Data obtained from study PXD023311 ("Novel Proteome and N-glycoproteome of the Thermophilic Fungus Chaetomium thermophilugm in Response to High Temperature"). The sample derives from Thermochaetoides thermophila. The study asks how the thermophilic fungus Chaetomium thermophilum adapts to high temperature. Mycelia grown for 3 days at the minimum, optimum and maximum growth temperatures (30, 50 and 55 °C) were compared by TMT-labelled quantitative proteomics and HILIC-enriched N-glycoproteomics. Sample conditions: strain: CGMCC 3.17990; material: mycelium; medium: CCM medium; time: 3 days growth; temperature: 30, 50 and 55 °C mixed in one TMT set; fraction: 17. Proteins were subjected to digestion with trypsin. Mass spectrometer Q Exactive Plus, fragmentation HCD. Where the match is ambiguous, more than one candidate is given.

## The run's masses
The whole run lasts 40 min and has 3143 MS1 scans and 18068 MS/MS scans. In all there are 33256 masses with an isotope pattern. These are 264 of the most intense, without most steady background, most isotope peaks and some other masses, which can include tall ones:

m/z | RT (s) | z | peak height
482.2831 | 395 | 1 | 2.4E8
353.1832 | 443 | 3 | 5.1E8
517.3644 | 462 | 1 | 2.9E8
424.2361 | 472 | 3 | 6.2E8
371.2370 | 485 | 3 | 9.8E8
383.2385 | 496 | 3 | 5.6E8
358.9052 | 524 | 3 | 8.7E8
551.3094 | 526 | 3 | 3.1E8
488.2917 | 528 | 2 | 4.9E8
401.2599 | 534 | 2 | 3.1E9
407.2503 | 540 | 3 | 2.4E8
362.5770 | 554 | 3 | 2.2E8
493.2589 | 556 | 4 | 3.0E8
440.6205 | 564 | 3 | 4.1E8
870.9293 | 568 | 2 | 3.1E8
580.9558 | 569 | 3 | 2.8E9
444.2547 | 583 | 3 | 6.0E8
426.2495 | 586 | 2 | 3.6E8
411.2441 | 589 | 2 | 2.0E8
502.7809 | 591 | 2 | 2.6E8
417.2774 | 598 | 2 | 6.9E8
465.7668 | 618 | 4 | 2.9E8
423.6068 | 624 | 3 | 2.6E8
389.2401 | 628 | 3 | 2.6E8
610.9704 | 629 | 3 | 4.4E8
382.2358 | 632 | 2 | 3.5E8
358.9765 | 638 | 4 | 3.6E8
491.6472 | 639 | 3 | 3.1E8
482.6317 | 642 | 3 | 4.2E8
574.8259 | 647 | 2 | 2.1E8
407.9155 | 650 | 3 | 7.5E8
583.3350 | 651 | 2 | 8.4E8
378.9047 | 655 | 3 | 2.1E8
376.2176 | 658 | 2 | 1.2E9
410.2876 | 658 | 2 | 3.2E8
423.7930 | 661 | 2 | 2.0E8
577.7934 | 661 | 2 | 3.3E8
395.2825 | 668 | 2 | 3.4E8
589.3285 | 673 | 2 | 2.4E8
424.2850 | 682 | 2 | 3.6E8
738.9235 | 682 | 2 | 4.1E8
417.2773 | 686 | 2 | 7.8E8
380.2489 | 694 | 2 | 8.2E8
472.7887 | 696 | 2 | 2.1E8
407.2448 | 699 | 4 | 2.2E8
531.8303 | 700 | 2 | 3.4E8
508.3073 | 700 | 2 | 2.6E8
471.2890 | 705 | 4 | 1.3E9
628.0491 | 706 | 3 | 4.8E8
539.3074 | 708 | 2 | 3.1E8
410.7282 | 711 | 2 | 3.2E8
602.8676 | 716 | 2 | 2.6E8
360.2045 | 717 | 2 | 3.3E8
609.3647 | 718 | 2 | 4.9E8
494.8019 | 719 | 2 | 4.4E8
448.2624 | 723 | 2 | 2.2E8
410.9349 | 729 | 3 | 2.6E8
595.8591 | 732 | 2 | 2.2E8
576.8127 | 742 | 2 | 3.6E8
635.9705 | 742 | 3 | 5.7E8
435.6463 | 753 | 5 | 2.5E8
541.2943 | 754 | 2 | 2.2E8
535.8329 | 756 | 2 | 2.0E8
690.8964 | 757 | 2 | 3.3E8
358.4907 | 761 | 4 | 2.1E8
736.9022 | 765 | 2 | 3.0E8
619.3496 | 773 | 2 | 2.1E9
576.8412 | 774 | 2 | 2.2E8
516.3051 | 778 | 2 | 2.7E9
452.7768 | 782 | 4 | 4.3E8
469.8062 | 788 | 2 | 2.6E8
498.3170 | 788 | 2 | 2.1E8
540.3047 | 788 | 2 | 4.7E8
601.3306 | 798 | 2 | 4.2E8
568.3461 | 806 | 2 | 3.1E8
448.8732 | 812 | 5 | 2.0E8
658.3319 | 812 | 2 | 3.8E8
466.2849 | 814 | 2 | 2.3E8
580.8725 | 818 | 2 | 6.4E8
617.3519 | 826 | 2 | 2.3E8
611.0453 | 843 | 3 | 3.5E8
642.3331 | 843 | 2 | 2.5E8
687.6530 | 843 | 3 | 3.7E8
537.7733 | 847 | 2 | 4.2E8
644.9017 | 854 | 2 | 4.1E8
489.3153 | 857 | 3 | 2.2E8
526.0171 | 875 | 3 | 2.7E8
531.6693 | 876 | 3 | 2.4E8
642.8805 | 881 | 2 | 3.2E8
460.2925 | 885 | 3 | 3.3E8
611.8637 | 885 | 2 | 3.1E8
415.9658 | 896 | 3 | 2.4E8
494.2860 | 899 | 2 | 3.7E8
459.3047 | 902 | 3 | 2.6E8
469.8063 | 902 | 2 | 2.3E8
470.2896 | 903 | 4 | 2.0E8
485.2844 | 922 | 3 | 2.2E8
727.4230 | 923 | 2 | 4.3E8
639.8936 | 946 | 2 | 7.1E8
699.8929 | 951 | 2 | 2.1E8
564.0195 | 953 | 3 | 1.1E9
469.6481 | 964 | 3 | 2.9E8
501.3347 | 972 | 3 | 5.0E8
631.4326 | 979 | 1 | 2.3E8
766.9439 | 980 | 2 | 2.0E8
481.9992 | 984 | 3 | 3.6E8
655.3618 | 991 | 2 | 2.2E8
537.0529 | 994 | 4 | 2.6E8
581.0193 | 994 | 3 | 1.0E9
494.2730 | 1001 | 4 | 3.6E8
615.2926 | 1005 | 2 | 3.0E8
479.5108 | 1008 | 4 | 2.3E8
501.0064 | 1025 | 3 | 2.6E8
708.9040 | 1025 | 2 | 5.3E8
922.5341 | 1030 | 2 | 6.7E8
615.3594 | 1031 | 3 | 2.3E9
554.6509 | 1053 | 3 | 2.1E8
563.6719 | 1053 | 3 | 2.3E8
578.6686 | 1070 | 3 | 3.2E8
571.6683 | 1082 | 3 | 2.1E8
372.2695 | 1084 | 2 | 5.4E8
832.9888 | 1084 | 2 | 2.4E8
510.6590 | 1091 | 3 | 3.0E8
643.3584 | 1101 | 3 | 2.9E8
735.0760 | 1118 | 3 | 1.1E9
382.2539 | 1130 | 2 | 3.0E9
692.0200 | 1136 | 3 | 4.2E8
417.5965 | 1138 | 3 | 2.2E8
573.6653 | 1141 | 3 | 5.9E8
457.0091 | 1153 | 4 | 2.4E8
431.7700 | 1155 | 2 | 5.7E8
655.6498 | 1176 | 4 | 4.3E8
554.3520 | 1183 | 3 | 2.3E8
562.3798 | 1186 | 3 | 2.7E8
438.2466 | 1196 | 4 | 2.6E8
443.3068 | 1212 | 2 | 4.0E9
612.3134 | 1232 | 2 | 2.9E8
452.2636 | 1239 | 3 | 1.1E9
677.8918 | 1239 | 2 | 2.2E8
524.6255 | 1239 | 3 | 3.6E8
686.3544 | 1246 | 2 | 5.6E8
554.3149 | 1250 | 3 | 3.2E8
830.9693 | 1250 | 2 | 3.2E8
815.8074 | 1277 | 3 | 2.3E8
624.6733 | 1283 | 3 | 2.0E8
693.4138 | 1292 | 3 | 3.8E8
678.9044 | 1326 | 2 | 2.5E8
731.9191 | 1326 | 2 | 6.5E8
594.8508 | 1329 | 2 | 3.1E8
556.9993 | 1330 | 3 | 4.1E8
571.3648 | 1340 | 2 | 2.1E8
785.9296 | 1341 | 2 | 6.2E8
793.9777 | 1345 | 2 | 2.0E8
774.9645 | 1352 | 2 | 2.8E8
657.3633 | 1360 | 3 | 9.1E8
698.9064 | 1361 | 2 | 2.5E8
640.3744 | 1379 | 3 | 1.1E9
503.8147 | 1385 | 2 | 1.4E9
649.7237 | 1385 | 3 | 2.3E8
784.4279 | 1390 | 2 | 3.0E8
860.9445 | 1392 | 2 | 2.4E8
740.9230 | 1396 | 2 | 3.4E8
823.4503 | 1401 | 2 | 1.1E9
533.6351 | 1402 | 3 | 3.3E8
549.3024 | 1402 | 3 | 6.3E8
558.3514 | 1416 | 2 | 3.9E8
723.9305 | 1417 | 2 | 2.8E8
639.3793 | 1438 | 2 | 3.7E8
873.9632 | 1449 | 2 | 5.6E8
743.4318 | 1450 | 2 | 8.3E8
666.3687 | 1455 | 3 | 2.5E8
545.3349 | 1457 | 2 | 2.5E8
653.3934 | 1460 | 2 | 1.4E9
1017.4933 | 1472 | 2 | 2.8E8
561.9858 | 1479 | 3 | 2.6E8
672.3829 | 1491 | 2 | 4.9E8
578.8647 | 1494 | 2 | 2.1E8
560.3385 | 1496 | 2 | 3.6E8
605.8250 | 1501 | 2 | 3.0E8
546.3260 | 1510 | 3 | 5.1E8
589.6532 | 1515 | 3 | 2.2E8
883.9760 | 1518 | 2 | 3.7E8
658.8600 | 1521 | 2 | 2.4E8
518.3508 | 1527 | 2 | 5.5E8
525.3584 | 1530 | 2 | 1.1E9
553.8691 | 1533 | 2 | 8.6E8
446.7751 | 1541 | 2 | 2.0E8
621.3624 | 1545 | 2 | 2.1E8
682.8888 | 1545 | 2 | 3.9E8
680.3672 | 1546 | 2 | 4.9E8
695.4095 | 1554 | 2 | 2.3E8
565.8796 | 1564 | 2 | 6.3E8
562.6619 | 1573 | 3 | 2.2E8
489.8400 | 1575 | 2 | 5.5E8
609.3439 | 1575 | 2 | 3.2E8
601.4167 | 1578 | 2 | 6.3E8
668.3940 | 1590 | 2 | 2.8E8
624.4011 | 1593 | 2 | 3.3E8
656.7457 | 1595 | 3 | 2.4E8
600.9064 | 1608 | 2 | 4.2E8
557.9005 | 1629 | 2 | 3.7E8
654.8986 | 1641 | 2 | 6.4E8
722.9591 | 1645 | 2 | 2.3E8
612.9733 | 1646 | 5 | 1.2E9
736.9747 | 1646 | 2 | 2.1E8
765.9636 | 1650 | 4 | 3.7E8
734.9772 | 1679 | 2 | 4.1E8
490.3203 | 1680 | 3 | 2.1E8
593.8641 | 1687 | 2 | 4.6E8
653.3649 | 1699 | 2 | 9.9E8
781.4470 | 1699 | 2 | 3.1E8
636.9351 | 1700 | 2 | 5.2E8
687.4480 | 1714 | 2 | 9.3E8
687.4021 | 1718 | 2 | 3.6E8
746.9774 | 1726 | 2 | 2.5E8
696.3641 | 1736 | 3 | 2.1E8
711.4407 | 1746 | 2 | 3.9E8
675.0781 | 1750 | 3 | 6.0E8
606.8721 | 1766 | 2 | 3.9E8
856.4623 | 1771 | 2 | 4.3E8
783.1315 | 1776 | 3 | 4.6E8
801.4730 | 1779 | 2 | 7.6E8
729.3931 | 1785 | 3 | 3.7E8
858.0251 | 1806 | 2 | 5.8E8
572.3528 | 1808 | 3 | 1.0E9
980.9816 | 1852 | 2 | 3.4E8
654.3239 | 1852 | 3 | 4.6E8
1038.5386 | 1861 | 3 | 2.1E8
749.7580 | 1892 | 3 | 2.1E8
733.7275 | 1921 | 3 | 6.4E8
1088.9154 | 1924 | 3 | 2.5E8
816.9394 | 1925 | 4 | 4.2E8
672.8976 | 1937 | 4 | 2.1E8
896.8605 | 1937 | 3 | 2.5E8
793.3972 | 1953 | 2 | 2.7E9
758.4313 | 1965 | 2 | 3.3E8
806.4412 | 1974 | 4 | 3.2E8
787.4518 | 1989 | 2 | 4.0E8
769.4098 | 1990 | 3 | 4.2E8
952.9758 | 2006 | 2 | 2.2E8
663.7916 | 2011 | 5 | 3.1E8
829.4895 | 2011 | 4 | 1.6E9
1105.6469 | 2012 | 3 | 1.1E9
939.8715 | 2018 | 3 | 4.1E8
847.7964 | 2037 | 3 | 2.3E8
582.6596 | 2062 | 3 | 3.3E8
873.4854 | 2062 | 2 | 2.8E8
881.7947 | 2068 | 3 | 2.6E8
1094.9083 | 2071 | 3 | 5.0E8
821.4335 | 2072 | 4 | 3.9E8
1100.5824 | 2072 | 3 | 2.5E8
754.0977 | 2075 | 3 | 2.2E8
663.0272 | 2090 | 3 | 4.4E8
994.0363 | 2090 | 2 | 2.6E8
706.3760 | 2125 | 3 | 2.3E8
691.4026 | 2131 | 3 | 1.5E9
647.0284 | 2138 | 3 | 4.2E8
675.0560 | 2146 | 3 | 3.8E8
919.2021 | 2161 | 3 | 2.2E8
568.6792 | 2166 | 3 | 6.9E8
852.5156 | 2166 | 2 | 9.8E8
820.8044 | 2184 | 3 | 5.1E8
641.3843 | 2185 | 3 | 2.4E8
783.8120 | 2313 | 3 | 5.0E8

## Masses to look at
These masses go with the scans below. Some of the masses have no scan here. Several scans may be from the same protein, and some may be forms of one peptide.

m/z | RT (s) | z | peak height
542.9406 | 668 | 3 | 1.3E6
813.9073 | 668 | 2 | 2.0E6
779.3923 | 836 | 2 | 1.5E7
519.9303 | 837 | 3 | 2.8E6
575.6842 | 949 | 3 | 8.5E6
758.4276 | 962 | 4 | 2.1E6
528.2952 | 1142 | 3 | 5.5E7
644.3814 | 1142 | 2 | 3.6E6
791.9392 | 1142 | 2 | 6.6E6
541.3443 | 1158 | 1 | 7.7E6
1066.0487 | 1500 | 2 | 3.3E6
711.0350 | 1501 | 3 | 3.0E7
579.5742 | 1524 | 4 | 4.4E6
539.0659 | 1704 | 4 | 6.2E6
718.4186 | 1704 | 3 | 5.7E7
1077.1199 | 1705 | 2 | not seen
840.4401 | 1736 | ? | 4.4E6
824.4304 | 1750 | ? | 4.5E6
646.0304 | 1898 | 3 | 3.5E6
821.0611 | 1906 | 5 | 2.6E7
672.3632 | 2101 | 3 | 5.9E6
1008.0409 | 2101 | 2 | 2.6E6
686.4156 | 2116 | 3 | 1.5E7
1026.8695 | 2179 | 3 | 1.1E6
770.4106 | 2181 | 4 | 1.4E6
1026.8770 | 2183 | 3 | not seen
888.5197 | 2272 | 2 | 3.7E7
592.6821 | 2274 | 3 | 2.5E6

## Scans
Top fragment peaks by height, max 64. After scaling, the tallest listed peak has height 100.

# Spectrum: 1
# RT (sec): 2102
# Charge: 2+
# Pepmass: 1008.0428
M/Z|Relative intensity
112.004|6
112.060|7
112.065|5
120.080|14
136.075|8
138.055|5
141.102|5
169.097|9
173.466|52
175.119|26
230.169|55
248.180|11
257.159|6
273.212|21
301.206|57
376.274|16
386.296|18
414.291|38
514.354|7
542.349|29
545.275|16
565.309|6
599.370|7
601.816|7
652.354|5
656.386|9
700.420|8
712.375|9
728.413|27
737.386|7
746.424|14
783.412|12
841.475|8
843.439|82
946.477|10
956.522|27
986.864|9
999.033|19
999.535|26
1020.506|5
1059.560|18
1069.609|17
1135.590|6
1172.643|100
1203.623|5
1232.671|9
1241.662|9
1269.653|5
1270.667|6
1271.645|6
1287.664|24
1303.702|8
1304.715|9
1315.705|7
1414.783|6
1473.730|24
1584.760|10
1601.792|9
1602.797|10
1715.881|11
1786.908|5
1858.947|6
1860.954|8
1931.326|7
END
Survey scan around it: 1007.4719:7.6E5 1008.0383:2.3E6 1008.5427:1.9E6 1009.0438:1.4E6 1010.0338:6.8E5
Candidate peptides:
- (+229.16)-AIQGEN(+0.98)IIYAFSGFVR (prob. 99%)
Protein: 40S ribosomal protein S21-like protein (CTHT_0074200, G0SI21, Chaetomium thermophilum)
Fragment matches:
  120.080 F immonium
  136.075 Y immonium
  175.119 y1+
  230.169 whole tag
  257.159 y2-NH3+
  273.212 a1+
  301.206 b1+
  386.296 a2+
  414.291 b2+
  514.354 a3+
  542.349 b3+
  565.309 y5+
  599.370 b4+
  700.420 a5+
  712.375 y6+
  728.413 b5+
  783.412 y7+
  843.439 b6+
  946.477 y8+
  956.522 b7+
  999.033 precursor-H2O++
  999.535 precursor-NH3++
  1059.560 y9+
  1069.609 b8+
  1172.643 y10+
  1232.671 b9+
  1269.653 y11-H2O+
  1270.667 y11-H2O+ 13C
  1287.664 y11+
  1303.702 b10+
  1304.715 b10+ 13C
  1473.730 y13+
  1584.760 y14-NH3+
  1601.792 y14+
  1602.797 y14+ 13C

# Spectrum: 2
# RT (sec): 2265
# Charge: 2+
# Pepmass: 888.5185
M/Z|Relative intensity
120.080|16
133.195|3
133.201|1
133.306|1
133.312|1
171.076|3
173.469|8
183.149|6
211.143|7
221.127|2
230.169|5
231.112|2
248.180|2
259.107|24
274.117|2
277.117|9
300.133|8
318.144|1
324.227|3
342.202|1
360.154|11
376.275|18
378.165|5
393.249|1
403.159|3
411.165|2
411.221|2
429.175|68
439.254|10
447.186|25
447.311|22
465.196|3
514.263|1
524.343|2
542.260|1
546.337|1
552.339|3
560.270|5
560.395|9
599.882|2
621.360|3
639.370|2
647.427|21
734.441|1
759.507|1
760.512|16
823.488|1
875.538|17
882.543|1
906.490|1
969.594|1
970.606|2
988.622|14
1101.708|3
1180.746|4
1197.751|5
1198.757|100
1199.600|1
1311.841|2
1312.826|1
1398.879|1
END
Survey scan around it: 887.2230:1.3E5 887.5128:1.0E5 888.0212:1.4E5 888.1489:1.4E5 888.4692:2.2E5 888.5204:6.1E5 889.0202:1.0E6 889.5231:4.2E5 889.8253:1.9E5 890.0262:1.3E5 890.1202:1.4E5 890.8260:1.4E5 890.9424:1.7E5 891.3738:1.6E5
Candidate peptides:
- (+42.01)-SFTSIPILDLSLAK(+229.16) (prob. 99%)
Protein: Fe2OG dioxygenase domain-containing protein (CTHT_0058300, G0SCS9, Chaetomium thermophilum)
Fragment matches:
  120.080 F immonium
  183.149 int(IP-CO)
  211.143 int(IP)
  230.169 whole tag
  259.107 b2-H2O+
  277.117 b2+
  324.227 int(IPI)
  342.202 int(ILD)
  360.154 b3-H2O+
  376.275 y1+
  378.165 b3+
  439.254 int(PILD)
  447.186 b4-H2O+
  447.311 y2+
  465.196 b4+
  552.339 int(PILDL)
  560.270 b5-H2O+
  560.395 y3+
  599.882 y9++
  639.370 int(PILDLS)
  647.427 y4+
  760.512 y5+
  875.538 y6+
  970.606 y7-H2O+
  988.622 y7+
  1101.708 y8+
  1180.746 y9-H2O+
  1198.757 y9+
  1311.841 y10+
  1398.879 y11+

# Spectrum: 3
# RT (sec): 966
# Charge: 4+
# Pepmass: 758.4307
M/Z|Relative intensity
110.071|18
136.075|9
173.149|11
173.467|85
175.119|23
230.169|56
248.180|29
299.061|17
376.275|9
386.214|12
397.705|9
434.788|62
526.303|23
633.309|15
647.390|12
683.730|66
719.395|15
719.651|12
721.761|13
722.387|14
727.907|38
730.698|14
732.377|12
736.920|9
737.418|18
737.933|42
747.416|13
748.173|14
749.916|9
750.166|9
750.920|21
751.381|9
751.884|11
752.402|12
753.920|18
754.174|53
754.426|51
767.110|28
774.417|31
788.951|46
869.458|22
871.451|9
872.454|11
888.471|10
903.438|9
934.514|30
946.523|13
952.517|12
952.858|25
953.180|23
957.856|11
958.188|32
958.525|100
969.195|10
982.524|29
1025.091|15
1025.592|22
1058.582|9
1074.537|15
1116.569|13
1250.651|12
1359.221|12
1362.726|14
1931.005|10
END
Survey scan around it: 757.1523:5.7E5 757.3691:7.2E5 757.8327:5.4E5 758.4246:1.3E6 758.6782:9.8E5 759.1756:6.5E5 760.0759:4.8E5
Candidate peptides: unidentified

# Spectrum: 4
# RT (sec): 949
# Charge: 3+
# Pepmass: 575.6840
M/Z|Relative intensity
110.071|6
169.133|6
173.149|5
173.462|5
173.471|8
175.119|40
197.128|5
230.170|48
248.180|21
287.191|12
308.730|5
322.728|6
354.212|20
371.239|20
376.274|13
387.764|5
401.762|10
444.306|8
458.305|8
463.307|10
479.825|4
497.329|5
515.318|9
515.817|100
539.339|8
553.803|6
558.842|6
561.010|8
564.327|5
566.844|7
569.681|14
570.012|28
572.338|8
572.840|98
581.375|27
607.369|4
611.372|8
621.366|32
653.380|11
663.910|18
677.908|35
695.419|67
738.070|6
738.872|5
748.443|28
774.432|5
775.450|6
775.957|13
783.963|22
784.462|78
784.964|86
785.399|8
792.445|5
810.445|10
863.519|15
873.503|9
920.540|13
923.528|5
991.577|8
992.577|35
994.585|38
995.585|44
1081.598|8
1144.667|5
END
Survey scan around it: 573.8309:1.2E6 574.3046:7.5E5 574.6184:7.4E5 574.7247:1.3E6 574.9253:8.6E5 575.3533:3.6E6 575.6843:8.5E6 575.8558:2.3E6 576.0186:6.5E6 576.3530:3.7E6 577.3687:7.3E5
Candidate peptides: no peptide assigned

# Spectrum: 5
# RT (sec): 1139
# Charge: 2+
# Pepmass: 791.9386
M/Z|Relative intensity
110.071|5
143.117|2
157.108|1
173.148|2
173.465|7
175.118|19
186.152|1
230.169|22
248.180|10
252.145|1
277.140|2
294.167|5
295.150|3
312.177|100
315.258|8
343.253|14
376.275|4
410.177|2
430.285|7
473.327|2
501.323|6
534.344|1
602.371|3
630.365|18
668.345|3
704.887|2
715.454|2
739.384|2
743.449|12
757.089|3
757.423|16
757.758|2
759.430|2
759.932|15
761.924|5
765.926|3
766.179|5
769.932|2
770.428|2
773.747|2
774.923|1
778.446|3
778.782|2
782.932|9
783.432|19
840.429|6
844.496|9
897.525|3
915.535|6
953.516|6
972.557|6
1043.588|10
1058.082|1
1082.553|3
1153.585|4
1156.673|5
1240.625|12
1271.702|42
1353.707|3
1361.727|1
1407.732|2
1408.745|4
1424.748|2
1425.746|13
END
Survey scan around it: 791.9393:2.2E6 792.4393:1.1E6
Candidate peptides:
- (+229.16)-LSAEITAGAIDHR (prob. 99%)
Protein: Fe2OG dioxygenase domain-containing protein (CTHT_0058300, G0SCS9, Chaetomium thermophilum)
Fragment matches:
  110.071 H immonium
  157.108 y1-H2O+
  175.118 y1+
  230.169 whole tag
  294.167 y2-H2O+
  295.150 y2-NH3+
  312.177 y2+
  315.258 a1+
  343.253 b1+
  410.177 y3-NH3+
  430.285 b2+
  473.327 a3+
  501.323 b3+
  602.371 a4+
  630.365 b4+
  668.345 y6+
  704.887 b12++
  715.454 a5+
  739.384 y7+
  743.449 b5+
  782.932 precursor-H2O++
  783.432 precursor-NH3++
  840.429 y8+
  844.496 b6+
  897.525 b7-H2O+
  915.535 b7+
  953.516 y9+
  972.557 b8+
  1043.588 b9+
  1082.553 y10+
  1153.585 y11+
  1156.673 b10+
  1240.625 y12+
  1271.702 b11+

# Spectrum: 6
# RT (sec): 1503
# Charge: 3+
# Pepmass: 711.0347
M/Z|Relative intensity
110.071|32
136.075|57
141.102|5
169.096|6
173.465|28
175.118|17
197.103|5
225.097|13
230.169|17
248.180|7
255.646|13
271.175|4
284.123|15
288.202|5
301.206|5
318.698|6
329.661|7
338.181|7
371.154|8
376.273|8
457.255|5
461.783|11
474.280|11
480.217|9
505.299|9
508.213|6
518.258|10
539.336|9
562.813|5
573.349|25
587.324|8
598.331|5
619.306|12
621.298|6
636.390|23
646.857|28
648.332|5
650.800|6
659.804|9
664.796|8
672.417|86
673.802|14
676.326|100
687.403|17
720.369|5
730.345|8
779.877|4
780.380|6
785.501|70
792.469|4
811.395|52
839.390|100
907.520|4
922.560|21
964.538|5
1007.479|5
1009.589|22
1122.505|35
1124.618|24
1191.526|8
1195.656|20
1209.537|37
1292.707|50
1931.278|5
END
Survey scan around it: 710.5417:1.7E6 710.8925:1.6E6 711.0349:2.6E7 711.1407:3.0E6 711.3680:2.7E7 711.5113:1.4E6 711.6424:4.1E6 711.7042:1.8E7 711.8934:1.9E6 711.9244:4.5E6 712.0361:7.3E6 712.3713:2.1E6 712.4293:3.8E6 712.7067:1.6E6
Candidate peptides:
- (+229.16)-AGC(+57.02)TGYPADSHIVVWLR (prob. 99%)
Protein: Cytochrome c oxidase subunit 4, mitochondrial (CTHT_0072400, G0SFW7, Chaetomium thermophilum)
Fragment matches:
  110.071 H immonium
  136.075 Y immonium
  141.102 int(PA-CO)
  169.096 int(PA)
  175.118 y1+
  197.103 int(SH-CO)
  225.097 int(SH)
  230.169 whole tag
  271.175 y2-NH3+
  284.123 int(PAD)
  288.202 y2+
  301.206 b1+
  338.181 int(SHI)
  371.154 int(PADS)
  457.255 y3-NH3+
  461.783 y7++
  474.280 y3+
  505.299 y8++
  508.213 int(PADSH)
  518.258 b3+
  562.813 y9++
  573.349 y4+
  598.331 y10++
  619.306 b4+
  621.298 int(PADSHI)
  646.857 y11++
  648.332 a5+
  664.796 b11-H2O++
  672.417 y5+
  673.802 b11++
  676.326 b5+
  730.345 b12++
  779.877 b13++
  780.380 b13++ 13C
  785.501 y6+
  811.395 a6+
  839.390 b6+
  922.560 y7+
  1007.479 b8+
  1009.589 y8+
  1122.505 b9+
  1124.618 y9+
  1191.526 b10-H2O+
  1195.656 y10+
  1209.537 b10+
  1292.707 y11+

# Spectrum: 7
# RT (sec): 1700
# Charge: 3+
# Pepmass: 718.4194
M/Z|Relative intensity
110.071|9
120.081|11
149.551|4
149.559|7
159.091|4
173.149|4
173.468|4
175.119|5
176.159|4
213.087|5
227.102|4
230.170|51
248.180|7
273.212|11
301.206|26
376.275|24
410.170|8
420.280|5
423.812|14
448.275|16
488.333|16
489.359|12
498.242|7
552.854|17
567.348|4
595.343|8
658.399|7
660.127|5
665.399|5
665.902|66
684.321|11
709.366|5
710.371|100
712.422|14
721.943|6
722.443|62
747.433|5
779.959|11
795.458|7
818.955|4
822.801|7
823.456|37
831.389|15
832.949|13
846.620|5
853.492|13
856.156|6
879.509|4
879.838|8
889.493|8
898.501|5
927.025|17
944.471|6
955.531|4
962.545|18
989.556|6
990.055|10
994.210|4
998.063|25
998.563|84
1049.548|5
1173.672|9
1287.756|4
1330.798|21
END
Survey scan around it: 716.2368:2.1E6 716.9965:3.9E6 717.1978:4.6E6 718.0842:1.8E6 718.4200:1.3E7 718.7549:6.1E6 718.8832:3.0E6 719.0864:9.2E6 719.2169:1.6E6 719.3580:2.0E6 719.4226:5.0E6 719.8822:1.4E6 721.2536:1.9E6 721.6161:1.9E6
Candidate peptides:
- (+229.16)-AFFDIPEEEK(+229.16)LK(+229.16) (prob. 99%)
Protein: Fe2OG dioxygenase domain-containing protein (CTHT_0058300, G0SCS9, Chaetomium thermophilum)
Fragment matches:
  120.081 F immonium
  227.102 int(PE)
  230.170 whole tag
  273.212 a1+
  301.206 b1+
  376.275 y1+
  410.170 int(FFD)
  420.280 a2+
  423.812 y3++
  448.275 b2+
  488.333 y4++
  489.359 y2+
  552.854 y5++
  567.348 a3+
  595.343 b3+
  665.902 y7++
  710.371 b4+
  712.422 precursor-H2O+++
  722.443 y8++
  779.959 y9++
  795.458 a5+
  823.456 b5+
  832.949 b10++
  846.620 y3+
  853.492 y10++
  889.493 b11++
  927.025 y11++
  955.531 int(PEEEK(+229.16)L)
  1049.548 b7+
  1330.798 y7+

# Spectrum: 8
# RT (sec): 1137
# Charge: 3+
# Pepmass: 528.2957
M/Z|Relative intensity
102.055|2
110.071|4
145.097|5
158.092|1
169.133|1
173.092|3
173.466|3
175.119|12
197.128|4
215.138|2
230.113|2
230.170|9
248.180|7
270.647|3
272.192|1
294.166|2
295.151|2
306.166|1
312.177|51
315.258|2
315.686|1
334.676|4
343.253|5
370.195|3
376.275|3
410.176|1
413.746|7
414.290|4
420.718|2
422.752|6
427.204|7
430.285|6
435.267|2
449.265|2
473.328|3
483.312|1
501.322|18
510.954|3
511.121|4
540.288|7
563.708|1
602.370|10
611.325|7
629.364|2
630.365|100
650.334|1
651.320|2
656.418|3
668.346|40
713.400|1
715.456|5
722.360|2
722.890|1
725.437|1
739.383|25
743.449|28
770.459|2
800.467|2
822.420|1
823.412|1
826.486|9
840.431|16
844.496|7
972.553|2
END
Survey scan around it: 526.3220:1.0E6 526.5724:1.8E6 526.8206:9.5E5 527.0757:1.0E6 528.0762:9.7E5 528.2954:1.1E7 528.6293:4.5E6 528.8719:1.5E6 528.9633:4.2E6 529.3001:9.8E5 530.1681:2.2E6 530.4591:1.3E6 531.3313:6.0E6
Same neutral mass as scan 5, at another charge and at about the same time. Shared peaks include that scan's b5+, b6+, b8+, y1+, y2+, y6+, y7+ and y8+.
Candidate peptides:
- (+229.16)-LSAEITAGAIDHR (prob. 99%)
Protein: Fe2OG dioxygenase domain-containing protein (CTHT_0058300, G0SCS9, Chaetomium thermophilum)
Fragment matches:
  102.055 E immonium
  110.071 H immonium
  145.097 int(TA-CO)
  158.092 y1-NH3+
  173.092 int(TA)
  175.119 y1+
  197.128 int(IT-H2O)
  215.138 int(IT)
  230.113 int(TAG)
  230.170 whole tag
  270.647 y4++
  294.166 y2-H2O+
  295.151 y2-NH3+
  306.166 y5++
  312.177 y2+
  315.258 a1+
  334.676 y6++
  343.253 b1+
  370.195 y7++
  410.176 y3-NH3+
  420.718 y8++
  427.204 y3+
  430.285 b2+
  473.328 a3+
  483.312 b3-H2O+
  501.322 b3+
  540.288 y4+
  602.370 a4+
  611.325 y5+
  630.365 b4+
  650.334 y6-H2O+
  651.320 y6-NH3+
  668.346 y6+
  715.456 a5+
  722.360 y7-NH3+
  725.437 b5-H2O+
  739.383 y7+
  743.449 b5+
  822.420 y8-H2O+
  826.486 b6-H2O+
  840.431 y8+
  844.496 b6+
  972.553 b8+

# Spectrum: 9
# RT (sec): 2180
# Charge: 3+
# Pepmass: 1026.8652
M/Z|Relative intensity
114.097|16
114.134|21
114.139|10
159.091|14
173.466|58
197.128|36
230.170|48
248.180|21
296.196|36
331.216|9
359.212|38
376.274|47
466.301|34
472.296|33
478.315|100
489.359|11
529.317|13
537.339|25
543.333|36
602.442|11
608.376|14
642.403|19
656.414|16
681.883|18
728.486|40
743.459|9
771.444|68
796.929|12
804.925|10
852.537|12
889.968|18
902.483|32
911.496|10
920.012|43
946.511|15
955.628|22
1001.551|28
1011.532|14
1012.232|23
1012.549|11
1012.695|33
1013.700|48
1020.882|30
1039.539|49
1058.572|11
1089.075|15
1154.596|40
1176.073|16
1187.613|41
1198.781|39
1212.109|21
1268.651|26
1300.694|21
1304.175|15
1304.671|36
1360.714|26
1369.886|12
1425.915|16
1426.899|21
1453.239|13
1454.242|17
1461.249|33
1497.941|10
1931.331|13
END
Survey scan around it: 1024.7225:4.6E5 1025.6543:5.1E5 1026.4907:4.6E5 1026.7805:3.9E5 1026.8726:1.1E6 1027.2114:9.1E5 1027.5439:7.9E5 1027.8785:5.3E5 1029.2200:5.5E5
Candidate peptides:
- (+229.16)-ELALDMVGEIWTEYEDARPLAAK(+229.16) (prob. 90%)
Protein: Putative cleavage and polyadenylation protein (CTHT_0073250, G0SHT0, Chaetomium thermophilum)
Fragment matches:
  159.091 W immonium
  230.170 whole tag
  331.216 a1+
  359.212 b1+
  376.274 y1+
  472.296 b2+
  478.315 y7++
  543.333 b3+
  656.414 b4+
  681.883 y10++
  728.486 y5+
  771.444 b5+
  796.929 y12++
  889.968 y13++
  902.483 b6+
  946.511 y14++
  955.628 y7+
  1001.551 b7+
  1020.882 precursor-H2O+++
  1039.539 y16++
  1058.572 b8+
  1089.075 y17++
  1154.596 y18++
  1176.073 b18++
  1187.613 b9+
  1212.109 y19++
  1268.651 y20++
  1300.694 b10+
  1304.175 y21++
  1304.671 y21++ 13C
  1360.714 y22++

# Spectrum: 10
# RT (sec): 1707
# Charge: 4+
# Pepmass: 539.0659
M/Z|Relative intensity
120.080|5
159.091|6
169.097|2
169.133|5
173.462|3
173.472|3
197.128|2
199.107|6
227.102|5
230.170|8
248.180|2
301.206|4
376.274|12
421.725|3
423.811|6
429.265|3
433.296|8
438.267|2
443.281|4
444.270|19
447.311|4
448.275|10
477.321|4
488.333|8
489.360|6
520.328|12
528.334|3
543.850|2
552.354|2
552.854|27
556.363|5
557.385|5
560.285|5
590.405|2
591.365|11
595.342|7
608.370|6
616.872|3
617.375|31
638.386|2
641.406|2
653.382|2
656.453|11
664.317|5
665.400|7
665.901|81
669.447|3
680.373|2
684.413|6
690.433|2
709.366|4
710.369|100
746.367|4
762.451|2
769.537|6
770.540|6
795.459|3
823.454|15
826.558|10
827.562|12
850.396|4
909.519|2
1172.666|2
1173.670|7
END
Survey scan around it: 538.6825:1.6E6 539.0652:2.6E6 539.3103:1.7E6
Same neutral mass as scan 7, at another charge and at about the same time. Recurring here: that scan's b4+, b5+, y1+, y2+, y3++, y4++, y5++ and y7++.
Candidate peptides:
- (+229.16)-AFFDIPEEEK(+229.16)LK(+229.16) (prob. 99%)
Protein: Fe2OG dioxygenase domain-containing protein (CTHT_0058300, G0SCS9, Chaetomium thermophilum)
Fragment matches:
  120.080 F immonium
  199.107 int(PE-CO)
  227.102 int(PE)
  230.170 whole tag
  301.206 b1+
  376.274 y1+
  423.811 y3++
  444.270 y7+++
  448.275 b2+
  488.333 y4++
  489.360 y2+
  543.850 y5-H2O++
  552.854 y5++
  595.342 b3+
  608.370 y6-H2O++
  617.375 y6++
  665.901 y7++
  710.369 b4+
  795.459 a5+
  823.454 b5+

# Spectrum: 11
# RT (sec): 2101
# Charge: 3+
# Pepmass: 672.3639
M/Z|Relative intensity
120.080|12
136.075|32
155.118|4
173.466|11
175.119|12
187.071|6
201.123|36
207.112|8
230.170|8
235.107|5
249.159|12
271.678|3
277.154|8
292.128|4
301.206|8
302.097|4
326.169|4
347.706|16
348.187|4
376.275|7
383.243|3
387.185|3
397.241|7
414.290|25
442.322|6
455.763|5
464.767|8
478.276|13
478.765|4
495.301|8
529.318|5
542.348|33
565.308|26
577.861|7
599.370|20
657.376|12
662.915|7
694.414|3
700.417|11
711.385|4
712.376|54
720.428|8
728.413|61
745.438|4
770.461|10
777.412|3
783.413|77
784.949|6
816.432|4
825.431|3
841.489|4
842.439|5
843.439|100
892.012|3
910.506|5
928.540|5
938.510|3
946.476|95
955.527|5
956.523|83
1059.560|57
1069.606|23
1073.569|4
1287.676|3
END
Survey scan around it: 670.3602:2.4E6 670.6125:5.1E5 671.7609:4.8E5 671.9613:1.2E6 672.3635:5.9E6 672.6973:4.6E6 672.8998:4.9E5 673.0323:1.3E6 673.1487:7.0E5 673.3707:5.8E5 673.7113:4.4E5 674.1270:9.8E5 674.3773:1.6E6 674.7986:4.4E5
The same neutral mass as scan 1, at another charge and at about the same time. The peaks in common include scan 1's b8+, y1+, y5+, y6+, y7+, y8+, y9+ and y11+.
Candidate peptides:
- (+229.16)-AIQGEN(+0.98)IIYAFSGFVR (prob. 99%)
Protein: 40S ribosomal protein S21-like protein (CTHT_0074200, G0SI21, Chaetomium thermophilum)
Fragment matches:
  120.080 F immonium
  136.075 Y immonium
  175.119 y1+
  187.071 int(GE)
  207.112 int(YA-CO)
  230.170 whole tag
  235.107 int(YA)
  249.159 int(IY-CO)
  277.154 int(IY)
  292.128 int(FSG)
  301.206 b1+
  302.097 int(GEN(+0.98))
  414.290 b2+
  478.276 y4+
  542.348 b3+
  565.308 y5+
  599.370 b4+
  700.417 a5+
  711.385 b5-NH3+
  712.376 y6+
  728.413 b5+
  783.413 y7+
  825.431 b6-H2O+
  843.439 b6+
  938.510 b7-H2O+
  946.476 y8+
  956.523 b7+
  1059.560 y9+
  1069.606 b8+
  1287.676 y11+

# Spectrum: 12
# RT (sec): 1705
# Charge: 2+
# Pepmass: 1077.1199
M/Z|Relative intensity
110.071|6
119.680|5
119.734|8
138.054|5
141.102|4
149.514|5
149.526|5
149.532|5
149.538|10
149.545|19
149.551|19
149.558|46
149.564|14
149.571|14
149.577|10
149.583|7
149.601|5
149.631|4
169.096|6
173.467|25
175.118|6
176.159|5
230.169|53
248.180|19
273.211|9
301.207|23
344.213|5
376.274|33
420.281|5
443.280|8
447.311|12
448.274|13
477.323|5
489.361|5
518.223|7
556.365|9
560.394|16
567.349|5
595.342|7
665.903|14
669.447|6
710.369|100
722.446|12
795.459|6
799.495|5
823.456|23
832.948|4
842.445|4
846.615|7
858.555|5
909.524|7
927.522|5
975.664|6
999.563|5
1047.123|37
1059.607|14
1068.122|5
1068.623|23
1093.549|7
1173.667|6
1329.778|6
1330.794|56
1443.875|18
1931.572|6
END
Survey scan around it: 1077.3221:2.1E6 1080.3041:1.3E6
The same neutral mass as scan 10, at another charge and at about the same time. The peaks in common include scan 10's b1+, b2+, b3+, b4+, b5+, y1+, y2+ and y7++.
Candidate peptides:
- (+229.16)-AFFDIPEEEK(+229.16)LK(+229.16) (prob. 99%)
Protein: Fe2OG dioxygenase domain-containing protein (CTHT_0058300, G0SCS9, Chaetomium thermophilum)
Fragment matches:
  230.169 whole tag
  273.211 a1+
  301.207 b1+
  376.274 y1+
  420.281 a2+
  448.274 b2+
  489.361 y2+
  567.349 a3+
  595.342 b3+
  665.903 y7++
  710.369 b4+
  722.446 y8++
  795.459 a5+
  823.456 b5+
  832.948 b10++
  842.445 int(PEEEK(+229.16))
  846.615 y3+
  975.664 y4+
  1068.122 precursor-H2O++
  1330.794 y7+
  1443.875 y8+

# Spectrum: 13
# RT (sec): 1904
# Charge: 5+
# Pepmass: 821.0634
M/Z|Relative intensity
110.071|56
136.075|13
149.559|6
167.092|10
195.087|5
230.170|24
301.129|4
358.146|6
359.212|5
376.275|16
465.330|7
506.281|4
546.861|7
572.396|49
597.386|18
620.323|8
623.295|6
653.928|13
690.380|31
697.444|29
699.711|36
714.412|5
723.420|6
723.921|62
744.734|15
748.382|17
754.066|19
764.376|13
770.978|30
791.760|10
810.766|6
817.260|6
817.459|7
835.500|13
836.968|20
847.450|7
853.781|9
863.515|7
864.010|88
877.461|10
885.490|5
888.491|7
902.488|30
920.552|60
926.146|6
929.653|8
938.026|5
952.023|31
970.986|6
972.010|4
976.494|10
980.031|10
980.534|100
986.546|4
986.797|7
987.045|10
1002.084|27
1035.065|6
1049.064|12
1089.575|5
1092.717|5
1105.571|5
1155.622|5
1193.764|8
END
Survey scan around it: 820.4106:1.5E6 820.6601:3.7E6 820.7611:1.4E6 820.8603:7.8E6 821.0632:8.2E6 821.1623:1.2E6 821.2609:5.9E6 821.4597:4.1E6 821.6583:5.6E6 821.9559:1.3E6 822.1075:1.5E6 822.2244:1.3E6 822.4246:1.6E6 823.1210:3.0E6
Candidate peptides:
- (+229.16)-EFNQVEIK(+229.16)PEMVGHYLGEFSITYK(+229.16)PVK(+229.16) selected as M+2 (prob. 99%)
Protein: 40S ribosomal protein s15-like protein (CTHT_0009120, G0S084, Chaetomium thermophilum)
Fragment matches:
  110.071 H immonium
  136.075 Y immonium
  167.092 int(GH-CO)
  195.087 int(GH)
  230.170 whole tag
  301.129 int(HY)
  358.146 int(PEM)
  359.212 b1+
  376.275 y1+
  465.330 y4++
  506.281 b2+
  546.861 y5++
  572.396 y3+
  597.386 y6++
  620.323 b3+
  653.928 y7++
  697.444 y8++
  699.711 b14+++
  723.921 b8++
  748.382 b4+
  754.066 b15+++
  770.978 y9++
  791.760 b16+++
  810.766 b17+++
  817.260 precursor-NH3^5
  817.459 precursor-NH3^5 13C
  835.500 y10++
  836.968 b10++
  847.450 b5+
  853.781 b18+++
  864.010 y11++
  902.488 b11++
  920.552 y12++
  929.653 y4+
  952.023 b12++
  976.494 b6+
  980.534 b13++
  1002.084 y13++
  1049.064 b14++
  1089.575 b7+
  1092.717 y5+
  1193.764 y6+

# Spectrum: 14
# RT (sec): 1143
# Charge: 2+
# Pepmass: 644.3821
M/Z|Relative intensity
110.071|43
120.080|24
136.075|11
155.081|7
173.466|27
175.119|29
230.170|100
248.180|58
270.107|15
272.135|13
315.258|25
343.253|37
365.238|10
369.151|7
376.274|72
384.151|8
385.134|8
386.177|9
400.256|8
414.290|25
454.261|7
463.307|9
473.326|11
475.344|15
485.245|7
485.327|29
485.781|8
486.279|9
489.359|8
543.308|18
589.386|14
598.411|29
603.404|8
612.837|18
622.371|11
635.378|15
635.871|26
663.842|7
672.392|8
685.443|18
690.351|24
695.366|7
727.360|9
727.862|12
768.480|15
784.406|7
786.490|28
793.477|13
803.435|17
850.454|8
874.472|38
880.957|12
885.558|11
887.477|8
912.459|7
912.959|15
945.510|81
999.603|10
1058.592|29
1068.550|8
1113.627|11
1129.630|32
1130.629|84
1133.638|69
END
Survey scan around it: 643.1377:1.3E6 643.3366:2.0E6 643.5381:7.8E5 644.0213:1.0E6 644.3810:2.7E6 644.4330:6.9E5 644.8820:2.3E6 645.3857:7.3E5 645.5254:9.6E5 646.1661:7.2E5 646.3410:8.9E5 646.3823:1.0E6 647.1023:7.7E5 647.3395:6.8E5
Candidate peptides:
- (+229.16)-LAALSTVNNR (prob. 99%)
Protein: RNA-binding protein VTS1 (CTHT_0027430, G0S749, Chaetomium thermophilum)
Fragment matches:
  175.119 y1+
  230.170 whole tag
  272.135 y2-NH3+
  315.258 a1+
  343.253 b1+
  386.177 y3-NH3+
  414.290 b2+
  485.245 y4-NH3+
  485.327 b3+
  598.411 b4+
  635.378 precursor-H2O++
  635.871 precursor-NH3++
  685.443 b5+
  690.351 y6+
  768.480 b6-H2O+
  786.490 b6+
  803.435 y7+
  874.472 y8+
  885.558 b7+
  945.510 y9+
  999.603 b8+

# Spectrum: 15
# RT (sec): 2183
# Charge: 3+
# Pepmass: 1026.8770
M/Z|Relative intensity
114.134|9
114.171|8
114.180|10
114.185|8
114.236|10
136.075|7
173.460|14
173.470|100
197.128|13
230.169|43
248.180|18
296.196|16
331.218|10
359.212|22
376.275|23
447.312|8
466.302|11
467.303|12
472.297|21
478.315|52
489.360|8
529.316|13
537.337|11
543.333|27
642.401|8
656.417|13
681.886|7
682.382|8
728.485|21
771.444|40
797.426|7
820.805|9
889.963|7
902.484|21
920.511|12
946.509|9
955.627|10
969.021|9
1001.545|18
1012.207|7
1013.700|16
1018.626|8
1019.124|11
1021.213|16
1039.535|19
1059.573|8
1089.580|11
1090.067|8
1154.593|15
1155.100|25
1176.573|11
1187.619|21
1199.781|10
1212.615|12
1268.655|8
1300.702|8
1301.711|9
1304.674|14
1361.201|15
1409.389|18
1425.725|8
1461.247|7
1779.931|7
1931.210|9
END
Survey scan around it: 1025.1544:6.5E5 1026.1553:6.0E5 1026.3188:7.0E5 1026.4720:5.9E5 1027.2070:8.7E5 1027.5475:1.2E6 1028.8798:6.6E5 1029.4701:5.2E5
The same precursor as scan 9 and at about the same time. Shared peaks include scan 9's y7+, y7++, y10++, y13++, y14++, y16++, y18++ and y20++.
Candidate peptides:
- (+229.16)-ELALDMVGEIWTEYEDARPLAAK(+229.16) (prob. 99%)
Protein: Putative cleavage and polyadenylation protein (CTHT_0073250, G0SHT0, Chaetomium thermophilum)
Fragment matches:
  136.075 Y immonium
  230.169 whole tag
  331.218 a1+
  359.212 b1+
  376.275 y1+
  447.312 y2+
  472.297 b2+
  478.315 y7++
  543.333 b3+
  656.417 b4+
  681.886 y10++
  682.382 y10++ 13C
  728.485 y5+
  771.444 b5+
  889.963 y13++
  902.484 b6+
  946.509 y14++
  955.627 y7+
  1001.545 b7+
  1039.535 y16++
  1154.593 y18++
  1155.100 y18++ 13C
  1187.619 b9+
  1268.655 y20++
  1300.702 b10+
  1301.711 b10+ 13C

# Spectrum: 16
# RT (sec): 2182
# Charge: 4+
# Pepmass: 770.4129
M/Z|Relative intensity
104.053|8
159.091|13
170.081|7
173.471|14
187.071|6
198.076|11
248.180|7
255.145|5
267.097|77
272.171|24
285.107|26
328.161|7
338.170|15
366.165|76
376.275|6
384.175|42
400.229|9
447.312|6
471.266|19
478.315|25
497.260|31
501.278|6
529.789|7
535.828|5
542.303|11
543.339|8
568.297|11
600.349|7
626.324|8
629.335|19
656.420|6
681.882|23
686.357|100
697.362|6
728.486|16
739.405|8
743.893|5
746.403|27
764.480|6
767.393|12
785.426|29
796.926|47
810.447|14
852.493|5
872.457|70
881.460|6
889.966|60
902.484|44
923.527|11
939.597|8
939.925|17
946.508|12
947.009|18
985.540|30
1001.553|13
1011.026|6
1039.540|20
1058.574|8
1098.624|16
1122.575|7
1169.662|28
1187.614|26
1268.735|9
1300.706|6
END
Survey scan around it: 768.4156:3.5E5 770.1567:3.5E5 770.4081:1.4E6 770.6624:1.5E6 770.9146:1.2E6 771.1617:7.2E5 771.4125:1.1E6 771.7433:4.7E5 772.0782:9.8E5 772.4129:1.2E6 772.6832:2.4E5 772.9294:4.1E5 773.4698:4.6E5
Same neutral mass as scan 15, at another charge and at about the same time. Recurring here: that scan's y1+, y2+, y5+, y7++, y10++, y13++, y14++ and y16++.
Candidate peptides:
- (+229.16)-ELALDMVGEIWTEYEDARPLAAK(+229.16) (prob. 99%)
Protein: Putative cleavage and polyadenylation protein (CTHT_0073250, G0SHT0, Chaetomium thermophilum)
Fragment matches:
  104.053 M immonium
  159.091 W immonium
  376.275 y1+
  447.312 y2+
  478.315 y7++
  535.828 y8++
  600.349 y9++
  656.420 b4+
  681.882 y10++
  728.486 y5+
  746.403 y11++
  796.926 y12++
  881.460 y13-NH3++
  889.966 y13++
  902.484 b6+
  946.508 y14++
  947.009 y14++ 13C
  1001.553 b7+
  1011.026 y15++
  1039.540 y16++
  1058.574 b8+
  1187.614 b9+
  1300.706 b10+

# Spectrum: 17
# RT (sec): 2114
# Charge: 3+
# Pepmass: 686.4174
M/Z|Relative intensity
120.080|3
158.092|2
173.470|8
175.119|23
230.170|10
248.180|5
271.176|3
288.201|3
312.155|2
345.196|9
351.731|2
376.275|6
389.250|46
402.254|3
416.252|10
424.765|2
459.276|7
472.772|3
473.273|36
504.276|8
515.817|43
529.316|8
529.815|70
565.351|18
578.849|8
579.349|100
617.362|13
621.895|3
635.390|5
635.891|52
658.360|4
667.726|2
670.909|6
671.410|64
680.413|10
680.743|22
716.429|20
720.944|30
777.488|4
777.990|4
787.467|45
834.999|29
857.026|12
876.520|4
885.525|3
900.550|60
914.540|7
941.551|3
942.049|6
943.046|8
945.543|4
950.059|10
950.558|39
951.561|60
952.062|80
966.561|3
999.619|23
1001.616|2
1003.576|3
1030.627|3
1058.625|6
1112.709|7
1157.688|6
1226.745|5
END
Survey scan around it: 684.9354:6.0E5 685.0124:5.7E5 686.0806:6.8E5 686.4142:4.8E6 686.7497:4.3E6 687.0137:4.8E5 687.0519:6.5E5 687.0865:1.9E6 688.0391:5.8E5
Candidate peptides:
- (+229.16)-DK(+229.16)ENLVIAVLDTLR (prob. 99%)
Protein: Putative cleavage and polyadenylation protein (CTHT_0073250, G0SHT0, Chaetomium thermophilum)
Fragment matches:
  158.092 y1-NH3+
  175.119 y1+
  230.170 whole tag
  271.176 y2-NH3+
  288.201 y2+
  345.196 b1+
  351.731 b2++
  389.250 y3+
  416.252 b3++
  473.273 b4++
  504.276 y4+
  529.815 b5++
  579.349 b6++
  617.362 y5+
  635.891 b7++
  671.410 b8++
  680.413 precursor-H2O+++
  680.743 precursor-NH3+++
  716.429 y6+
  720.944 b9++
  777.488 b10++
  777.990 b10++ 13C
  787.467 y7+
  834.999 b11++
  857.026 y13++
  876.520 b12-H2O++
  885.525 b12++
  900.550 y8+
  945.543 b4+
  999.619 y9+
  1030.627 a5+
  1058.625 b5+
  1112.709 y10+
  1157.688 b6+
  1226.745 y11+

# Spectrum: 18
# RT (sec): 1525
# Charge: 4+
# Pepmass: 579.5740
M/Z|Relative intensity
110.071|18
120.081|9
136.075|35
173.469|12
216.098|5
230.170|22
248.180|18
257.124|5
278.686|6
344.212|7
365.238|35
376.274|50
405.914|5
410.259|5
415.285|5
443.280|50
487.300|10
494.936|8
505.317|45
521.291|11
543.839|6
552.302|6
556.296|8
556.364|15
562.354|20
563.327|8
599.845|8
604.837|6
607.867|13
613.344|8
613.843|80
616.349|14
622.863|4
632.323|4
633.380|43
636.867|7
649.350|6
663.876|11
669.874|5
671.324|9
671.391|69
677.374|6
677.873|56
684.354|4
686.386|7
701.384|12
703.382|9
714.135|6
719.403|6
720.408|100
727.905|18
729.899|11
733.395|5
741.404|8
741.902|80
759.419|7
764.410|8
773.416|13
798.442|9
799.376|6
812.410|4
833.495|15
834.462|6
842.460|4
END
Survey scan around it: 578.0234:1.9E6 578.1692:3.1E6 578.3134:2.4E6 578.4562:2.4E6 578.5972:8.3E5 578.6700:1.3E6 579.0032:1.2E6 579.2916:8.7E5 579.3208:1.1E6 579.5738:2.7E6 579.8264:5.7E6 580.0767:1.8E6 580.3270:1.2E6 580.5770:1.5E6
Candidate peptides:
- (+229.16)-GRPEFVPLFEGSHAWK(+229.16) (prob. 70%)
Protein: CID domain-containing protein (CTHT_0042700, G0SAL4, Chaetomium thermophilum), if the peptide is right
Fragment matches:
  110.071 H immonium
  120.081 F immonium
  230.170 whole tag
  376.274 y1+
  562.354 y2+
  563.327 b8++
  636.867 b9++
  701.384 b10++
  729.899 b11++
  741.404 y11-H2O++
  741.902 y11-NH3++
  764.410 b12-H2O++
  773.416 b12++
  798.442 b5-H2O+

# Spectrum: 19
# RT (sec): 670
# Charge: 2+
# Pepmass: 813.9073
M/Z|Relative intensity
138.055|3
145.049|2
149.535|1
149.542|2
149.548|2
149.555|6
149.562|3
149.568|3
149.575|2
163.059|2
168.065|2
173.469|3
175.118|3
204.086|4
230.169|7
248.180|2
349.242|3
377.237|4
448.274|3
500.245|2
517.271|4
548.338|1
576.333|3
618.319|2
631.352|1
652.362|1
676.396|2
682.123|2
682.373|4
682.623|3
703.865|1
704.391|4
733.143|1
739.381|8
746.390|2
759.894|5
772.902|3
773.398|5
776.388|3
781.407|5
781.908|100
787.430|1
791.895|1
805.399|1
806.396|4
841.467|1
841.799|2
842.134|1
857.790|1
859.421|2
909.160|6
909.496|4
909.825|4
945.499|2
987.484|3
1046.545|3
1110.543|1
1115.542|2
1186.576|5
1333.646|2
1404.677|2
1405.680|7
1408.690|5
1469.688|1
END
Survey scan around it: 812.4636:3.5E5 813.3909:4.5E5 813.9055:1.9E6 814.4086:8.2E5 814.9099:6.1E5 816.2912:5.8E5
Candidate peptides:
- (+229.16)-FAQQM(+15.99)GTTPSSAR (prob. 90%)
Protein: RNA-binding protein VTS1 (CTHT_0027430, G0S749, Chaetomium thermophilum)
Fragment matches:
  175.118 y1+
  230.169 whole tag
  349.242 a1+
  377.237 b1+
  448.274 b2+
  500.245 y5-NH3+
  517.271 y5+
  548.338 a3+
  576.333 b3+
  618.319 y6+
  676.396 a4+
  704.391 b4+
  776.388 y8+
  781.908 precursor-CH4SO++
  787.430 b5-CH4SO+
  805.399 precursor-NH3++
  859.421 y9-CH4SO+
  945.499 b7-CH4SO+
  987.484 y10-CH4SO+
  1046.545 b8-CH4SO+
  1110.543 b8+
  1115.542 y11-CH4SO+
  1186.576 y12-CH4SO+

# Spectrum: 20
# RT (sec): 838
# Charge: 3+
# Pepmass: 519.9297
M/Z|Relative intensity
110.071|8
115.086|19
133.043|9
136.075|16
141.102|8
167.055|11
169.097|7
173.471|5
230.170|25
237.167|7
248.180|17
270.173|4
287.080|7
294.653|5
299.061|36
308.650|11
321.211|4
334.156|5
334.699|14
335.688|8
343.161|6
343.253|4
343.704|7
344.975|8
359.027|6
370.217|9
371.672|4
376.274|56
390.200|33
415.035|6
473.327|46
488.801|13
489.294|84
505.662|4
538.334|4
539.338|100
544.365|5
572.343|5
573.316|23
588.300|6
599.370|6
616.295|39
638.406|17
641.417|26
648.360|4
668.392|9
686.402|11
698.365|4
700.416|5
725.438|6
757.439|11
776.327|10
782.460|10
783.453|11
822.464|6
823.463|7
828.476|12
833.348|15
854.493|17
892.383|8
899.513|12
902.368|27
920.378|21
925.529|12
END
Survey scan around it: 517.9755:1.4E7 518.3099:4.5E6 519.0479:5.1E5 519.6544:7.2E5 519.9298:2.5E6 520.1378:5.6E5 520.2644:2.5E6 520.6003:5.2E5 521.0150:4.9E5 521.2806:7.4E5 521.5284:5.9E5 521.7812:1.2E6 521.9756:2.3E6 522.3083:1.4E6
Candidate peptides:
- (+229.16)-C(+57.02)PEC(+57.02)GSVYK(+229.16) (prob. 99%)
Protein: Cytochrome c oxidase subunit 4, mitochondrial (CTHT_0072400, G0SFW7, Chaetomium thermophilum)
Fragment matches:
  133.043 C(cam) immonium
  136.075 Y immonium
  230.170 whole tag
  270.173 y2++
  376.274 y1+
  390.200 b1+
  539.338 y2+
  588.300 a3+
  616.295 b3+
  638.406 y3+
  725.438 y4+
  776.327 b4+
  782.460 y5+
  833.348 b5+
  892.383 a6+
  902.368 b6-H2O+
  920.378 b6+

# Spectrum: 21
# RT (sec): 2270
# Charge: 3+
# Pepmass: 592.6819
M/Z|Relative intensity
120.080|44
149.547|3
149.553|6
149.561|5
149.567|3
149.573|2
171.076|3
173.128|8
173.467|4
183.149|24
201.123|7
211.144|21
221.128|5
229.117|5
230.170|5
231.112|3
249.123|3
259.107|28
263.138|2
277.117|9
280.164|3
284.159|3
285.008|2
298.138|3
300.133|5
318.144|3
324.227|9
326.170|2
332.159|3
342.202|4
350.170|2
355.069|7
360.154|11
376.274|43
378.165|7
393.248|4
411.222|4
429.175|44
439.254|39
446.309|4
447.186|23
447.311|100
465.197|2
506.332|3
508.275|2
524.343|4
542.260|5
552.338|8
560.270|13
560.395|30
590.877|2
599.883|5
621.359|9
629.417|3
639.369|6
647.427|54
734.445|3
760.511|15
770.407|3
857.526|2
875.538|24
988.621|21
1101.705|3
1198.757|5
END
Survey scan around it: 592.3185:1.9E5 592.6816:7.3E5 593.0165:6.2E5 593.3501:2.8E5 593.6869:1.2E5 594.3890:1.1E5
The same neutral mass as scan 2, in a different charge state and at about the same time. The peaks in common include scan 2's y3+, y4+, y5+, y6+, y7+, y8+, y9+ and y9++.
Candidate peptides:
- (+42.01)-SFTSIPILDLSLAK(+229.16) (prob. 99%)
Protein: Fe2OG dioxygenase domain-containing protein (CTHT_0058300, G0SCS9, Chaetomium thermophilum)
Fragment matches:
  120.080 F immonium
  173.128 int(SI-CO)
  183.149 int(IP-CO)
  201.123 int(SI)
  211.144 int(IP)
  229.117 int(LD)
  230.170 whole tag
  249.123 a2+
  259.107 b2-H2O+
  277.117 b2+
  324.227 int(IPI)
  342.202 int(ILD)
  350.170 a3+
  360.154 b3-H2O+
  376.274 y1+
  378.165 b3+
  439.254 int(PILD)
  447.186 b4-H2O+
  447.311 y2+
  465.197 b4+
  552.338 int(PILDL)
  560.270 b5-H2O+
  560.395 y3+
  590.877 y9-H2O++
  599.883 y9++
  629.417 y4-H2O+
  639.369 int(PILDLS)
  647.427 y4+
  760.511 y5+
  770.407 b7-H2O+
  857.526 y6-H2O+
  875.538 y6+
  988.621 y7+
  1101.705 y8+
  1198.757 y9+

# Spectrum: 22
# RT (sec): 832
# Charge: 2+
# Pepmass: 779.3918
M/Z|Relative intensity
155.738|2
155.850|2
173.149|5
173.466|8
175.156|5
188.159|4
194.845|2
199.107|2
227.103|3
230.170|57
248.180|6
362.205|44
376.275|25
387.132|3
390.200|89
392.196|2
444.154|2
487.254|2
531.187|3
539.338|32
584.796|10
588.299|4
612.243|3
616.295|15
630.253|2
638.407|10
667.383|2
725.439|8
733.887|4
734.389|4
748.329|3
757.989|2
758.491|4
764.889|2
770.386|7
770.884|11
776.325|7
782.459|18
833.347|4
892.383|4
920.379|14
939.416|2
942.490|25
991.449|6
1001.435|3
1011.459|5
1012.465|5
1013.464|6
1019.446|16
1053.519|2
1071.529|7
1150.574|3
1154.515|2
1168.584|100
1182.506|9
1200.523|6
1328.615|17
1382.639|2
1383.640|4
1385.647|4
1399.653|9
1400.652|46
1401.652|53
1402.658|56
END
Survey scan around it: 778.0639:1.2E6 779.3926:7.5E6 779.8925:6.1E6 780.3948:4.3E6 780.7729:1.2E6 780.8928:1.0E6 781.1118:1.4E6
Same neutral mass as scan 20, in a different charge state and at about the same time. The peaks in common include that scan's b4+, b5+, b6+, y1+, y2+, y3+, y4+ and y5+.
Candidate peptides:
- (+229.16)-C(+57.02)PEC(+57.02)GSVYK(+229.16) (prob. 99%)
Protein: Cytochrome c oxidase subunit 4, mitochondrial (CTHT_0072400, G0SFW7, Chaetomium thermophilum)
Fragment matches:
  199.107 int(PE-CO)
  227.103 int(PE)
  230.170 whole tag
  362.205 a1+
  376.275 y1+
  387.132 int(PEC(+57.02))
  390.200 b1+
  444.154 int(PEC(+57.02)G)
  487.254 b2+
  531.187 int(PEC(+57.02)GS)
  539.338 y2+
  584.796 y8++
  588.299 a3+
  616.295 b3+
  630.253 int(PEC(+57.02)GSV)
  638.407 y3+
  725.439 y4+
  748.329 a4+
  770.386 precursor-H2O++
  770.884 precursor-NH3++
  776.325 b4+
  782.459 y5+
  833.347 b5+
  892.383 a6+
  920.379 b6+
  942.490 y6+
  991.449 a7+
  1001.435 b7-H2O+
  1019.446 b7+
  1053.519 y7-H2O+
  1071.529 y7+
  1150.574 y8-H2O+
  1154.515 a8+
  1168.584 y8+
  1182.506 b8+

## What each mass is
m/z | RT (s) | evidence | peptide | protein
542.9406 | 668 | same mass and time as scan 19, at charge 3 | (+229.16)-FAQQM(+15.99)GTTPSSAR | RNA-binding protein VTS1 (G0S749)
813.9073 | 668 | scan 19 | (+229.16)-FAQQM(+15.99)GTTPSSAR | RNA-binding protein VTS1 (G0S749)
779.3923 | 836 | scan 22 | (+229.16)-C(+57.02)PEC(+57.02)GSVYK(+229.16) | Cytochrome c oxidase subunit 4, mitochondrial (G0SFW7)
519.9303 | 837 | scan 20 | (+229.16)-C(+57.02)PEC(+57.02)GSVYK(+229.16) | Cytochrome c oxidase subunit 4, mitochondrial (G0SFW7)
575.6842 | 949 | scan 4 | unlabelled | -
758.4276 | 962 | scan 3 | unlabelled | -
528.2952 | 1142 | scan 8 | (+229.16)-LSAEITAGAIDHR | Fe2OG dioxygenase domain-containing protein (G0SCS9)
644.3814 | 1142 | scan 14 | (+229.16)-LAALSTVNNR | RNA-binding protein VTS1 (G0S749)
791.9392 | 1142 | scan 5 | (+229.16)-LSAEITAGAIDHR | Fe2OG dioxygenase domain-containing protein (G0SCS9)
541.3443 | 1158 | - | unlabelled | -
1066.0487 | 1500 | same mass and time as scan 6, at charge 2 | (+229.16)-AGC(+57.02)TGYPADSHIVVWLR | Cytochrome c oxidase subunit 4, mitochondrial (G0SFW7)
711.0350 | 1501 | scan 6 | (+229.16)-AGC(+57.02)TGYPADSHIVVWLR | Cytochrome c oxidase subunit 4, mitochondrial (G0SFW7)
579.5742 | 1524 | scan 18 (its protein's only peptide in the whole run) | (+229.16)-GRPEFVPLFEGSHAWK(+229.16) (uncertain) | CID domain-containing protein (G0SAL4), if the peptide is right (rests on one peptide)
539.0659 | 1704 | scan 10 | (+229.16)-AFFDIPEEEK(+229.16)LK(+229.16) | Fe2OG dioxygenase domain-containing protein (G0SCS9)
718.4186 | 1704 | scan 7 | (+229.16)-AFFDIPEEEK(+229.16)LK(+229.16) | Fe2OG dioxygenase domain-containing protein (G0SCS9)
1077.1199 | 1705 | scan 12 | (+229.16)-AFFDIPEEEK(+229.16)LK(+229.16) | Fe2OG dioxygenase domain-containing protein (G0SCS9)
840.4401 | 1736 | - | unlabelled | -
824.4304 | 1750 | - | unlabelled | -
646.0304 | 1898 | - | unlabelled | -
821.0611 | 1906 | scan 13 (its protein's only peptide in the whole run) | (+229.16)-EFNQVEIK(+229.16)PEMVGHYLGEFSITYK(+229.16)PVK(+229.16) selected as M+2 | 40S ribosomal protein s15-like protein (G0S084) (rests on one peptide)
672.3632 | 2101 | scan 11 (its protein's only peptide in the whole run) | (+229.16)-AIQGEN(+0.98)IIYAFSGFVR | 40S ribosomal protein S21-like protein (G0SI21) (rests on one peptide)
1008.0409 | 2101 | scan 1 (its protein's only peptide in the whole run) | (+229.16)-AIQGEN(+0.98)IIYAFSGFVR | 40S ribosomal protein S21-like protein (G0SI21) (rests on one peptide)
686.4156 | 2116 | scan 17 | (+229.16)-DK(+229.16)ENLVIAVLDTLR | Putative cleavage and polyadenylation protein (G0SHT0)
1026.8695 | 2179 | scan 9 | (+229.16)-ELALDMVGEIWTEYEDARPLAAK(+229.16) | Putative cleavage and polyadenylation protein (G0SHT0)
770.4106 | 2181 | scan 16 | (+229.16)-ELALDMVGEIWTEYEDARPLAAK(+229.16) | Putative cleavage and polyadenylation protein (G0SHT0)
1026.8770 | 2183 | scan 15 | (+229.16)-ELALDMVGEIWTEYEDARPLAAK(+229.16) | Putative cleavage and polyadenylation protein (G0SHT0)
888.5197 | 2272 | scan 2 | (+42.01)-SFTSIPILDLSLAK(+229.16) | Fe2OG dioxygenase domain-containing protein (G0SCS9)
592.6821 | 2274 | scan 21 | (+42.01)-SFTSIPILDLSLAK(+229.16) | Fe2OG dioxygenase domain-containing protein (G0SCS9)

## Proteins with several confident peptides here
- Scans 2, 5, 7, 8, 10, 12 and 21: 3 peptides of Fe2OG dioxygenase domain-containing protein (CTHT_0058300, G0SCS9, Chaetomium thermophilum). These scans cover residues 2-15, 58-69 and 84-96 of its 390 residues.
- Scans 6, 20 and 22: 2 peptides of Cytochrome c oxidase subunit 4, mitochondrial (CTHT_0072400, G0SFW7, Chaetomium thermophilum). These scans cover residues 114-130 and 140-148 of its 186 residues.
- Scans 9, 15, 16 and 17: 2 peptides of Putative cleavage and polyadenylation protein (CTHT_0073250, G0SHT0, Chaetomium thermophilum). These scans cover residues 89-102 and 711-733 of its 753 residues.
- Scans 14 and 19: 2 peptides of RNA-binding protein VTS1 (CTHT_0027430, G0S749, Chaetomium thermophilum). These scans cover residues 234-246 and 391-400 of its 631 residues.